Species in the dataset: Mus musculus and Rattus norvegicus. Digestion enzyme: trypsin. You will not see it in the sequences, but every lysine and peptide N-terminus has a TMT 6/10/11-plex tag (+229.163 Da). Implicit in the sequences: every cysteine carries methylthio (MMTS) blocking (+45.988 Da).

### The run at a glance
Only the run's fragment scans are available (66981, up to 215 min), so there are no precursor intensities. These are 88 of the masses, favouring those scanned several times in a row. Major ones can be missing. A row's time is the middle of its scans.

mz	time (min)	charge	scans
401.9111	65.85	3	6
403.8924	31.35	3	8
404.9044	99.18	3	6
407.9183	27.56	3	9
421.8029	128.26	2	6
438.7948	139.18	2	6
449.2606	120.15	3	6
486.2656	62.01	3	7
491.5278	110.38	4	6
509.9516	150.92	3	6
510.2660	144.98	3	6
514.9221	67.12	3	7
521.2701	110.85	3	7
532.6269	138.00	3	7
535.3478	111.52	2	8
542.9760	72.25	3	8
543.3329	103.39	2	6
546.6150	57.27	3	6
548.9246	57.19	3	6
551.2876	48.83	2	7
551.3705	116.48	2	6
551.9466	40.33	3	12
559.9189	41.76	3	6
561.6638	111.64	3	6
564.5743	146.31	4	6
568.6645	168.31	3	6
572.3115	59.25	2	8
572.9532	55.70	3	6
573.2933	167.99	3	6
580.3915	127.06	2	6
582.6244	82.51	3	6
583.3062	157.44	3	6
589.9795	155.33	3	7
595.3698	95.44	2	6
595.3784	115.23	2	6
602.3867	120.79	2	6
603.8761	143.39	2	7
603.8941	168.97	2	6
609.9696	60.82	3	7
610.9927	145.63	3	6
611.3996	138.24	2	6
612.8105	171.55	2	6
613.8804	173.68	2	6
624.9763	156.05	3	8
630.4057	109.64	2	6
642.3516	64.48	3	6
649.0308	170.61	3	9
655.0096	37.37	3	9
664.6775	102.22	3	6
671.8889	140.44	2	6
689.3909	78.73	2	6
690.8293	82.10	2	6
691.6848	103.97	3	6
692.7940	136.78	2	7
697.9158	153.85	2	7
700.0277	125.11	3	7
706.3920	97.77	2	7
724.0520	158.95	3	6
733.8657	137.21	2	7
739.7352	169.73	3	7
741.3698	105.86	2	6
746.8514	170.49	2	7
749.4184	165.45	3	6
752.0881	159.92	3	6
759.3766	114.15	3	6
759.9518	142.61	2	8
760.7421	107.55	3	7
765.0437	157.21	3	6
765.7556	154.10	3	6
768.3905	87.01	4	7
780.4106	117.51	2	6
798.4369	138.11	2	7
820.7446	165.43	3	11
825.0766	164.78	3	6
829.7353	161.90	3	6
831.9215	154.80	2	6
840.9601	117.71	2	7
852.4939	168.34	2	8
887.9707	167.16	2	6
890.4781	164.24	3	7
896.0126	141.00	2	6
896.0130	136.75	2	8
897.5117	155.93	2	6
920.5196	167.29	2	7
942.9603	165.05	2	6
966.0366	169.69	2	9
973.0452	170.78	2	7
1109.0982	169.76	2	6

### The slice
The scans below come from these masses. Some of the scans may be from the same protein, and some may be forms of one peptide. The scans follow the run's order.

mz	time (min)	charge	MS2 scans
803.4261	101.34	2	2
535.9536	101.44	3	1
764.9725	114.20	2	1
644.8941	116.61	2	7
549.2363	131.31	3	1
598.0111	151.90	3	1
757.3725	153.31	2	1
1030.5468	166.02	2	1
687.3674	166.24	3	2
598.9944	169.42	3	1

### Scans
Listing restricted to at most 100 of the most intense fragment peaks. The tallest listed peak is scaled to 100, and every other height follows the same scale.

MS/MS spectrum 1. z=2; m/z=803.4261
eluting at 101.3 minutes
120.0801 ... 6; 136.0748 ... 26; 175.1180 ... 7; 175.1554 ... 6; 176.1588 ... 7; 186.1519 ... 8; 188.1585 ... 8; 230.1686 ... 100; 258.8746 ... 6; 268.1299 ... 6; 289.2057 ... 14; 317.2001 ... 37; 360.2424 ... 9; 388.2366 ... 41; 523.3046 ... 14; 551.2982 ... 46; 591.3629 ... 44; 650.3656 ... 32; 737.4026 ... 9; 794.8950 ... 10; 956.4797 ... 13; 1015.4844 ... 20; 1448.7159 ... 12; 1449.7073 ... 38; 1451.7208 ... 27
Top candidate: SAYVSYDSQK
Confidence: 0.99
Could also be: none
Marked peaks:
136.0748,immonium Y
230.1686,whole tag
289.2057,a1
317.2001,b1
360.2424,a2
388.2366,b2
523.3046,a3
551.2982,b3
591.3629,y3
650.3656,b4
737.4026,b5
956.4797,y6
1015.4844,b7

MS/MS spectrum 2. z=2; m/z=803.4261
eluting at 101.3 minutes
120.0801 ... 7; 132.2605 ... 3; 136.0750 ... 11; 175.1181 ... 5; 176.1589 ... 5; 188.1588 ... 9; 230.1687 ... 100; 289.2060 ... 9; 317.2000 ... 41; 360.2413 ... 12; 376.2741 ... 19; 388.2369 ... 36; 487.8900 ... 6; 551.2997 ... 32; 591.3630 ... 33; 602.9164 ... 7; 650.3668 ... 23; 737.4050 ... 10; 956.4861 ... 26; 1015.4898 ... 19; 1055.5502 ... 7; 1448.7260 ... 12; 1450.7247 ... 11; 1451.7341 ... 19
The same precursor as scan 1 and at about the same time. The peaks in common include that scan's b1, b2, b3, b4, b5, b7, y3 and y6.
Top candidate: SAYVSYDSQK
Confidence: 0.99
Could also be: none
Marked peaks:
136.0750,immonium Y
230.1687,whole tag
289.2060,a1
317.2000,b1
360.2413,a2
376.2741,y1
388.2369,b2
551.2997,b3
591.3630,y3
650.3668,b4
737.4050,b5
956.4861,y6
1015.4898,b7
1055.5502,y7

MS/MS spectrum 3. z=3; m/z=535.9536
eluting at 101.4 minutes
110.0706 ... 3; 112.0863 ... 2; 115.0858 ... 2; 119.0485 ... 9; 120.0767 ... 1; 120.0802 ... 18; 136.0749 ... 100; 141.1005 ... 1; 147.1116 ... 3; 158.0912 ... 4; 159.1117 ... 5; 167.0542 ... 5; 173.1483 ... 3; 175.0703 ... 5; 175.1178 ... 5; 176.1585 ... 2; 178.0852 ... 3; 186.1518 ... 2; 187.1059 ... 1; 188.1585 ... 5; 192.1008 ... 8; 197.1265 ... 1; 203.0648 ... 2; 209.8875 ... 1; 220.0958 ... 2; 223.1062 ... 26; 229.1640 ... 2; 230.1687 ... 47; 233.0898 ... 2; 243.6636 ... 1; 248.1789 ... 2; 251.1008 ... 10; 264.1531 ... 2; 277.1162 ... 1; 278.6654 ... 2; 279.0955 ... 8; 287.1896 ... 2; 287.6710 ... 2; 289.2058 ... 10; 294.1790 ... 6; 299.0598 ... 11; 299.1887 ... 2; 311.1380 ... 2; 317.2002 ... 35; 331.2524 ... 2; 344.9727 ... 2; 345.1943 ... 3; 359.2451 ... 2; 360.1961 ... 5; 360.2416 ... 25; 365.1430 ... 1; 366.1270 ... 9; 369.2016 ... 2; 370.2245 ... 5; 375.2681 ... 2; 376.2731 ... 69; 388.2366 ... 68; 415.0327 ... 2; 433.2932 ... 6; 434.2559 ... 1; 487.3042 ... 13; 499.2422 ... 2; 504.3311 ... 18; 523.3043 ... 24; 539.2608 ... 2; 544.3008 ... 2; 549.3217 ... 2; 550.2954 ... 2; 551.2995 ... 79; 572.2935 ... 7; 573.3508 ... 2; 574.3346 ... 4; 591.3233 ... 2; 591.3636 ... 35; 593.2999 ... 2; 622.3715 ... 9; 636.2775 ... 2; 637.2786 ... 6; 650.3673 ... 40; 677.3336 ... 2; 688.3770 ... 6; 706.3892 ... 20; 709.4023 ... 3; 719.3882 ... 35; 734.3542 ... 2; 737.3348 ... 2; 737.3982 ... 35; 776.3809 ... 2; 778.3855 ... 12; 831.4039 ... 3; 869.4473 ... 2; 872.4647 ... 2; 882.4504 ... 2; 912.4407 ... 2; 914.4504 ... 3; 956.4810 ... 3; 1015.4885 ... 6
The same neutral mass as scan 1, in a different charge state and at about the same time. Shared peaks include that scan's b1, b2, b3, b4, b5, b7, y3 and y6.
Top candidate: SAYVSYDSQK
Confidence: 0.99
Could also be: none
Marked peaks:
136.0749,immonium Y
159.1117,internal VS-CO
175.0703,internal DS-CO
187.1059,internal VS
203.0648,internal DS
223.1062,internal SY-CO
230.1687,whole tag
233.0898,internal SY-H2O
251.1008,internal SY
279.0955,internal YD
287.6710,y3-NH3++
289.2058,a1
317.2002,b1
359.2451,y1-NH3
360.2416,a2
366.1270,internal SYD
370.2245,b2-H2O
376.2731,y1
388.2366,b2
487.3042,y2-NH3
504.3311,y2
523.3043,a3
551.2995,b3
573.3508,y3-H2O
574.3346,y3-NH3
591.3636,y3
622.3715,a4
650.3673,b4
688.3770,y4-H2O
706.3892,y4
709.4023,a5
719.3882,b5-H2O
737.3982,b5
869.4473,y5
882.4504,b6-H2O
956.4810,y6
1015.4885,b7
Another precursor seems to contribute: GGGGNFGPGPGSNFR, 3+, precursor 536.27. Ions: y1 175.1178, b5 572.2935, y6 677.3336, y7 734.3542, b7 776.3809, y8 831.4039

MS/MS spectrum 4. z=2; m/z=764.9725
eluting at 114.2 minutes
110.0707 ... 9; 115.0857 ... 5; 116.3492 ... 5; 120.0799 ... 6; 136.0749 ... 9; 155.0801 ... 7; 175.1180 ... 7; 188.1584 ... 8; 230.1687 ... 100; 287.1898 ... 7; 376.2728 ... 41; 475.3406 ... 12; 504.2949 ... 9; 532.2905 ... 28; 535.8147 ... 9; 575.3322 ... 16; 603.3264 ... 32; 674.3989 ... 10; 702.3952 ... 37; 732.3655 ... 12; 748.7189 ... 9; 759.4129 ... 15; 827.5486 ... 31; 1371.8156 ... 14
Top candidate: GTGSAVGPVVVK
Confidence: 0.99
Could also be: none
Marked peaks:
155.0801,internal GP
230.1687,whole tag
287.1898,b1
376.2728,y1
475.3406,y2
504.2949,a4
532.2905,b4
575.3322,a5
603.3264,b5
674.3989,a6
702.3952,b6
759.4129,b7
827.5486,y6

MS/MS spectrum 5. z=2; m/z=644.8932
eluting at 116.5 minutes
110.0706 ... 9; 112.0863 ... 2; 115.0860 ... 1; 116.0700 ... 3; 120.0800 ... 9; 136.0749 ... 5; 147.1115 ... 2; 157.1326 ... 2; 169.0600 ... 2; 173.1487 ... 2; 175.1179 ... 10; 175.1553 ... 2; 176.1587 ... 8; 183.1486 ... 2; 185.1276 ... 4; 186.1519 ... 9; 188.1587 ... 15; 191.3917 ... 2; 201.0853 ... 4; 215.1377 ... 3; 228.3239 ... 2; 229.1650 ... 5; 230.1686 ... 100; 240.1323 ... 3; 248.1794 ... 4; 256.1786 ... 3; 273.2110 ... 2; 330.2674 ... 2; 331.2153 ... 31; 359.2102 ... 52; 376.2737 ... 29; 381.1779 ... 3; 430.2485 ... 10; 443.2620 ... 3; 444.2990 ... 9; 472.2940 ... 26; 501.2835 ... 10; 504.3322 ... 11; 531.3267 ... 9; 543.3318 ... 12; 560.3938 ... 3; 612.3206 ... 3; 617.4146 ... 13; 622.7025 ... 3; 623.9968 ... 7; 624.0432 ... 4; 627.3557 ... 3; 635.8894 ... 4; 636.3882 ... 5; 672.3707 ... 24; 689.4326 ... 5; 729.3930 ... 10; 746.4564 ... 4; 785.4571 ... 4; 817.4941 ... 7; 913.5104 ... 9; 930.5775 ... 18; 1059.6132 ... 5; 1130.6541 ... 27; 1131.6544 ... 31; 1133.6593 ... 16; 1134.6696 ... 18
Top candidate: EIAELQK
Confidence: 0.99
Could also be: none
Marked peaks:
230.1686,whole tag
331.2153,a1
359.2102,b1
376.2737,y1
444.2990,a2
472.2940,b2
504.3322,y2
543.3318,b3
617.4146,y3
635.8894,precursor-H2O++
636.3882,precursor-H2O++ 13C
672.3707,b4
746.4564,y4
785.4571,b5
817.4941,y5
913.5104,b6
930.5775,y6
Another precursor seems to contribute: EAAVEALK, 2+, precursor 644.89. Ions: b2 430.2485, b3 501.2835, y3 560.3938, y4 689.4326, b5 729.3930

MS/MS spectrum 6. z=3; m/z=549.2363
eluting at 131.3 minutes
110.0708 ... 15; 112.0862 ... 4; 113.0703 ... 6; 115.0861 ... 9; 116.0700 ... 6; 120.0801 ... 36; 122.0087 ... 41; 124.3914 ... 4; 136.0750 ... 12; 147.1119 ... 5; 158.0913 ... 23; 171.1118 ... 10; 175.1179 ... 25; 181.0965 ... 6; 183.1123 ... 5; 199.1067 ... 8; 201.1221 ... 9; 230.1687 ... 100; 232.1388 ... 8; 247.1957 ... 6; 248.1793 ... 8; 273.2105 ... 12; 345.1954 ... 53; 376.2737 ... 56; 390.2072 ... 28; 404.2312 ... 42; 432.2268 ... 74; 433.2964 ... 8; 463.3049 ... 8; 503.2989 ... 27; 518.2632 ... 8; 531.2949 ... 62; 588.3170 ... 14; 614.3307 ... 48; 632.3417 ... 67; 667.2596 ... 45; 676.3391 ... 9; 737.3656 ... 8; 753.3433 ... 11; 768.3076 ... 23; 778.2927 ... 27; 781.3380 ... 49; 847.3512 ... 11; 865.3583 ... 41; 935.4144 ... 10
Top candidate: DSVTCPTCQGTGR
Confidence: 0.99
Could also be: none
Marked peaks:
112.0862,immonium R-NH3
158.0913,y1-NH3
171.1118,internal PT-CO
175.1179,y1
181.0965,internal PT-H2O
183.1123,internal VT-H2O
199.1067,internal PT
201.1221,internal VT
230.1687,whole tag
232.1388,y2
345.1954,b1
390.2072,y4
404.2312,a2
432.2268,b2
503.2989,a3
518.2632,y5
531.2949,b3
614.3307,b4-H2O
632.3417,b4
667.2596,y6
753.3433,a5
768.3076,y7
781.3380,b5
847.3512,y8-H2O
865.3583,y8

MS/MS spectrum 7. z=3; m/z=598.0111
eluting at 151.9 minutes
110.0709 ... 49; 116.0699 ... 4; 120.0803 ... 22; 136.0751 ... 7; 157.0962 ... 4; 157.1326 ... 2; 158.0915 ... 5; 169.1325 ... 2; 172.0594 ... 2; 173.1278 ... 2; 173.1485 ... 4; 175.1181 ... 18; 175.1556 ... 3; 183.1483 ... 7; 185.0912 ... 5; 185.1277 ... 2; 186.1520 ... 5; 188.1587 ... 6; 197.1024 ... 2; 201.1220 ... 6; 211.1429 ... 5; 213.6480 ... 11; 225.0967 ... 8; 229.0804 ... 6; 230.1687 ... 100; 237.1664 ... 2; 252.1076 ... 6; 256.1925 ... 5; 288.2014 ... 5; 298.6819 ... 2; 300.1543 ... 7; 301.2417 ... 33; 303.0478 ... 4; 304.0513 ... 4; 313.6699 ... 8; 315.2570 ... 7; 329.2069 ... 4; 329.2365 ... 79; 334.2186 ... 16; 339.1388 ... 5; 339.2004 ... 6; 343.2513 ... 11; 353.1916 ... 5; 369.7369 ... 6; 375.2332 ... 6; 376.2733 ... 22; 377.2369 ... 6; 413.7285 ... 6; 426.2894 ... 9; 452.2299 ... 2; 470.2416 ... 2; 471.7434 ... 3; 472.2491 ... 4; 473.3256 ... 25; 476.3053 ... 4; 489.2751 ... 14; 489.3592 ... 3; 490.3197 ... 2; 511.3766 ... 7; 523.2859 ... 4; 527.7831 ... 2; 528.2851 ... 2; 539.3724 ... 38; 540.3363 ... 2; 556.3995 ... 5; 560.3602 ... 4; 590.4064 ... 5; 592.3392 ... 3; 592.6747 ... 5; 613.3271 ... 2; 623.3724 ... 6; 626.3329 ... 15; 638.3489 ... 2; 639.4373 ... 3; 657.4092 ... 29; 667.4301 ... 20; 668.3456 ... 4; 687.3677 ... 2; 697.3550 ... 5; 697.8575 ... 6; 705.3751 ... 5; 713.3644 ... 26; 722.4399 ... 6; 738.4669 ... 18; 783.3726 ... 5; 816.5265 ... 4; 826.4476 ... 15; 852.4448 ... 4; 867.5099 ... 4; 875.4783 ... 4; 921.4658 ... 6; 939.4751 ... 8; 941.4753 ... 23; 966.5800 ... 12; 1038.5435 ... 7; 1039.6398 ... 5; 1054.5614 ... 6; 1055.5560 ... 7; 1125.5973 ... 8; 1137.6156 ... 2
Top candidate: VPLQALDLSHNSLR
Confidence: 0.99
Could also be: none
Marked peaks:
110.0709,immonium H
157.1326,internal AL-CO
158.0915,y1-NH3
173.1278,internal LS-CO
175.1181,y1
183.1483,internal PL-CO
185.1277,internal AL
197.1024,internal SH-CO
201.1220,internal LS
211.1429,internal PL
225.0967,internal SH
230.1687,whole tag
252.1076,internal HN
288.2014,y2
300.1543,internal ALD
301.2417,a1
313.6699,y5++
329.2365,b1
339.1388,internal SHN
339.2004,internal PLQ
375.2332,y3
413.7285,y7++
426.2894,b2
472.2491,y4-NH3
489.2751,y4
511.3766,a3
527.7831,y9++
528.2851,y9++ 13C
539.3724,b3
592.3392,precursor-NH3+++
592.6747,precursor-NH3+++ 13C
626.3329,y5
638.3489,internal PLQALD
639.4373,a4
667.4301,b4
713.3644,y6
738.4669,b5
826.4476,y7
941.4753,y8
966.5800,b7
1054.5614,y9
1055.5560,y9 13C
1125.5973,y10

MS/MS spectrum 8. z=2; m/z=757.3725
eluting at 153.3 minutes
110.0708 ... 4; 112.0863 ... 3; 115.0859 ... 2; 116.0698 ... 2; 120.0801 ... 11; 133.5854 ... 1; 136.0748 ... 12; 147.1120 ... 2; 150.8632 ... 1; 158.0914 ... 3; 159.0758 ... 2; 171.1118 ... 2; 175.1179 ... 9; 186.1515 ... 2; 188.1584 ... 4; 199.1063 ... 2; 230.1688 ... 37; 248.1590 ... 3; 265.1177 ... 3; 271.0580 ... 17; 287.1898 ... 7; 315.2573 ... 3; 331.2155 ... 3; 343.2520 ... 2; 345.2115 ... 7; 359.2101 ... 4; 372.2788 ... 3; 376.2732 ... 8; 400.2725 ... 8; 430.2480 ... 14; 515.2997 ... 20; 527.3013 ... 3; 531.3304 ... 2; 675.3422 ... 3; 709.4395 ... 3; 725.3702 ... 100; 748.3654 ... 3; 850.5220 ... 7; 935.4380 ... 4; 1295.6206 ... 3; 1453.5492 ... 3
Top candidate: unidentified

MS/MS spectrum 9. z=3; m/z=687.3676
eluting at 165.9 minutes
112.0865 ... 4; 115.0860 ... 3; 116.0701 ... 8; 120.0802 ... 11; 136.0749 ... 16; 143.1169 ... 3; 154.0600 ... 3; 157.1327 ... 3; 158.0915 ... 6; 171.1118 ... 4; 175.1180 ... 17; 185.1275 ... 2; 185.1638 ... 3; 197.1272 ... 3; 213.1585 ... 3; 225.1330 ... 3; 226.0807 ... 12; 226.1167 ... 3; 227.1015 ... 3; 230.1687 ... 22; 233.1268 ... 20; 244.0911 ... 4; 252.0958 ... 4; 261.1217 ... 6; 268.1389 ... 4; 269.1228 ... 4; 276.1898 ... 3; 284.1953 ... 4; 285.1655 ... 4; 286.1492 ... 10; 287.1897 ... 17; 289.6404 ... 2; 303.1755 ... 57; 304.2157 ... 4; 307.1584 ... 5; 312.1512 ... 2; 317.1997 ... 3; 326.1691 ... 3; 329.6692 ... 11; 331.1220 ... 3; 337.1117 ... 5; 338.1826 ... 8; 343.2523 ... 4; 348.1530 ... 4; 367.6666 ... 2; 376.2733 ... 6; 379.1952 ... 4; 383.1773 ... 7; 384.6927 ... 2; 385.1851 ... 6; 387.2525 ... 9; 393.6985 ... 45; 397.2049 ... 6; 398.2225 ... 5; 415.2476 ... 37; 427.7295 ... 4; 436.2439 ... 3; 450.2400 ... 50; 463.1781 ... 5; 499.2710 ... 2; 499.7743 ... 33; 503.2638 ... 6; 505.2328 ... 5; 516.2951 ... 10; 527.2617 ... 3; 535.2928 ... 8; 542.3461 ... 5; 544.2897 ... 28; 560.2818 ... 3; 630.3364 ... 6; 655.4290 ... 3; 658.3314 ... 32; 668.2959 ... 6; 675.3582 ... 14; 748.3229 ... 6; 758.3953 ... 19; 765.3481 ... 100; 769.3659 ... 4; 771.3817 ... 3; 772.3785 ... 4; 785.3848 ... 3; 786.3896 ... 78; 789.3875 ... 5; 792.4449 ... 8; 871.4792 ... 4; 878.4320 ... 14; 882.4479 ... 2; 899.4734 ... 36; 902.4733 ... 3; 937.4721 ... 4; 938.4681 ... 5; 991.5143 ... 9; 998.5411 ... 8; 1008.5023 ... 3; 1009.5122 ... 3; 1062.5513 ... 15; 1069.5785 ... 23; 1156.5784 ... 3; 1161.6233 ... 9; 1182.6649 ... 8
Top candidate: GQENQLVALIPYSDQR
Confidence: 0.99
Could also be: none
Marked peaks:
112.0865,immonium R-NH3
136.0749,immonium Y
143.1169,internal VA-CO
157.1327,internal AL-CO
158.0915,y1-NH3
171.1118,internal VA
175.1180,y1
185.1275,internal AL
185.1638,internal LV-CO
213.1585,internal LV
226.0807,internal EN-H2O
230.1687,whole tag
233.1268,internal PY-CO
244.0911,internal EN
261.1217,internal PY
284.1953,internal LVA
285.1655,y2-H2O
286.1492,y2-NH3
287.1897,b1
303.1755,y2
331.1220,internal SDQ
348.1530,internal PYS
383.1773,y6++
387.2525,a2
398.2225,b2-NH3
415.2476,b2
463.1781,internal PYSD
505.2328,y4
516.2951,a3
527.2617,b3-NH3
544.2897,b3
630.3364,a4
658.3314,b4
668.2959,y5
748.3229,y6-NH3
758.3953,a5
765.3481,y6
769.3659,b5-NH3
786.3896,b5
871.4792,a6
878.4320,y7
882.4479,b6-NH3
899.4734,b6
991.5143,y8
998.5411,b7
1062.5513,y9
1069.5785,b8
1161.6233,y10
1182.6649,b9

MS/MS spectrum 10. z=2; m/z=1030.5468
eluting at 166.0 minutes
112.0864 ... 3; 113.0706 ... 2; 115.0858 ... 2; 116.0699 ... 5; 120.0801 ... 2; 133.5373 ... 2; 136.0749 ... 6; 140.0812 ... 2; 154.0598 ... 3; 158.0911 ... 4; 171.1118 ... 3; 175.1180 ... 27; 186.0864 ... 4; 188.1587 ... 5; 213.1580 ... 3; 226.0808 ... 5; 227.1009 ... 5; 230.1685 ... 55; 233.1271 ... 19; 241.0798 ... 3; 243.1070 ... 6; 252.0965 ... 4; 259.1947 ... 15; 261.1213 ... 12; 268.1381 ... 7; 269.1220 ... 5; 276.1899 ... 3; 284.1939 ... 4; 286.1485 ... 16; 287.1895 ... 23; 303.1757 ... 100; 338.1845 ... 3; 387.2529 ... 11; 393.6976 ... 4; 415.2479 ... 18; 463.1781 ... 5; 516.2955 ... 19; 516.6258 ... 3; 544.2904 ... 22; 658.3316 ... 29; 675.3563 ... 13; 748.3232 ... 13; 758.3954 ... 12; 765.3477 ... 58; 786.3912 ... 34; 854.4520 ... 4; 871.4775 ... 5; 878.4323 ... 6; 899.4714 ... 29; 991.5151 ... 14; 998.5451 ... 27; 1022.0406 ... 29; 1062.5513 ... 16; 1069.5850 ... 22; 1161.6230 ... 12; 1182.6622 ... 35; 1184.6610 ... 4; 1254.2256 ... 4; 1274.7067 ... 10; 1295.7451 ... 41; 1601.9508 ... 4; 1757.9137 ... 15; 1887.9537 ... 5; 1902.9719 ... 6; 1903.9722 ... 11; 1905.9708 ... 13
Same neutral mass as scan 9, in a different charge state and at about the same time. Recurring here: that scan's b9, y1, y2, y6, y7, y8, y9 and y10.
Top candidate: GQENQLVALIPYSDQR
Confidence: 0.99
Could also be: none
Marked peaks:
112.0864,immonium R-NH3
136.0749,immonium Y
158.0911,y1-NH3
171.1118,internal VA
175.1180,y1
213.1580,internal LV
230.1685,whole tag
233.1271,internal PY-CO
243.1070,internal NQ
259.1947,a1
261.1213,internal PY
284.1939,internal LVA
286.1485,y2-NH3
287.1895,b1
303.1757,y2
387.2529,a2
415.2479,b2
463.1781,internal PYSD
516.2955,a3
544.2904,b3
658.3316,b4
748.3232,y6-NH3
758.3954,a5
765.3477,y6
786.3912,b5
871.4775,a6
878.4323,y7
899.4714,b6
991.5151,y8
998.5451,b7
1022.0406,precursor-NH3++
1062.5513,y9
1069.5850,b8
1161.6230,y10
1182.6622,b9
1274.7067,y11
1295.7451,b10
1757.9137,b14

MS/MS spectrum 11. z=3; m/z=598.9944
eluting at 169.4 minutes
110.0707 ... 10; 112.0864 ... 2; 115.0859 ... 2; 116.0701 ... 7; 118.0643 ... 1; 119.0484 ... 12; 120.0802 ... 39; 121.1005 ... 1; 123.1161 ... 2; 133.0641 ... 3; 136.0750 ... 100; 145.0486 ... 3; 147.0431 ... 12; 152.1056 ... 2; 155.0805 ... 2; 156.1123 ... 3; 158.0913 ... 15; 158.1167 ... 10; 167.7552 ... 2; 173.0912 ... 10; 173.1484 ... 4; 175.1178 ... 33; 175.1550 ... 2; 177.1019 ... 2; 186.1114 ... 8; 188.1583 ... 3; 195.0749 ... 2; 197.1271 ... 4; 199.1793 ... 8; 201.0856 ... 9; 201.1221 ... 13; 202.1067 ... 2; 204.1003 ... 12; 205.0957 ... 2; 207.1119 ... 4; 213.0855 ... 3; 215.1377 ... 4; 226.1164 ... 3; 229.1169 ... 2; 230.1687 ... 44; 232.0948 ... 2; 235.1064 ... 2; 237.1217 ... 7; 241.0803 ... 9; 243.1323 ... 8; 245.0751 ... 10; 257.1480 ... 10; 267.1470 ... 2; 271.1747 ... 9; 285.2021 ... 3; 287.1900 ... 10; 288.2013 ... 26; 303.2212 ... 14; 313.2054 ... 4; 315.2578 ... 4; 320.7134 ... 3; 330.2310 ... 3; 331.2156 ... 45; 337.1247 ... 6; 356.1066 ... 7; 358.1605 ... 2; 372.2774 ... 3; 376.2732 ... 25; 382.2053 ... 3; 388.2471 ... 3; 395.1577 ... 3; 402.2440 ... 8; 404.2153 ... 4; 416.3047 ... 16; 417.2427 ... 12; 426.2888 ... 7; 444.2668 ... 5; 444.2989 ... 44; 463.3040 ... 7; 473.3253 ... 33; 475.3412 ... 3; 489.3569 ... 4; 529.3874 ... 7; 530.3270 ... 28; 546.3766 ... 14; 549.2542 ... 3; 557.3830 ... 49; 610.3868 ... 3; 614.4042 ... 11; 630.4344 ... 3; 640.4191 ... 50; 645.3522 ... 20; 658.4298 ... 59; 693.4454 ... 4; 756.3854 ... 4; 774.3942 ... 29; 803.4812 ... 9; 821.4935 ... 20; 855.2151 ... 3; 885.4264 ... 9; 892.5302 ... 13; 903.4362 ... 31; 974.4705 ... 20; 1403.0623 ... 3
Top candidate: TILTYAEEDLELR
Confidence: 0.99
Could also be: none
Marked peaks:
112.0864,immonium R-NH3
136.0750,immonium Y
158.0913,y1-NH3
173.0912,internal AE-CO
175.1178,y1
197.1271,internal LT-H2O
201.0856,internal AE
201.1221,internal DL-CO
207.1119,internal YA-CO
215.1377,internal LT
229.1169,internal DL
230.1687,whole tag
235.1064,internal YA
243.1323,internal LE
245.0751,internal ED
271.1747,y2-NH3
288.2013,y2
303.2212,a1
331.2156,b1
358.1605,internal EDL
416.3047,a2
417.2427,y3
426.2888,b2-H2O
444.2989,b2
529.3874,a3
530.3270,y4
557.3830,b3
630.4344,a4
640.4191,b4-H2O
645.3522,y5
658.4298,b4
756.3854,y6-H2O
774.3942,y6
803.4812,b5-H2O
821.4935,b5
885.4264,y7-H2O
892.5302,b6
903.4362,y7
974.4705,y8

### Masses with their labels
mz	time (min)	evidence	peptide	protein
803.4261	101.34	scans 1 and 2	SAYVSYDSQK	Tmem106b
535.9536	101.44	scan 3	SAYVSYDSQK	Tmem106b
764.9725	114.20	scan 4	GTGSAVGPVVVK	Fosl2
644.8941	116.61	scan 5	EIAELQK	Fosl2 (or a close relative)
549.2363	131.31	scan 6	DSVTCPTCQGTGR	Tmem106b
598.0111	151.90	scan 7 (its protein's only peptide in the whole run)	VPLQALDLSHNSLR	Cd14 (rests on one peptide)
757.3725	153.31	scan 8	unlabelled	-
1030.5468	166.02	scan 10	GQENQLVALIPYSDQR	Tmem106b
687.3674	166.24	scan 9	GQENQLVALIPYSDQR	Tmem106b
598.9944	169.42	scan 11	TILTYAEEDLELR	Dock7

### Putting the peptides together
- Scans 1, 2, 3, 6, 9 and 10: 3 peptides of Transmembrane protein 106B (Tmem106b, Q6AYA5, Rattus norvegicus). These scans cover residues 58-70, 74-89 and 131-140 of its 275 residues.
- Scans 4 and 5: 2 peptides of Fos-related antigen 2 (Fosl2, P51145, Rattus norvegicus). These scans cover residues 169-175 and 211-222 of its 326 residues. 1 of the peptides could also come from a close relative.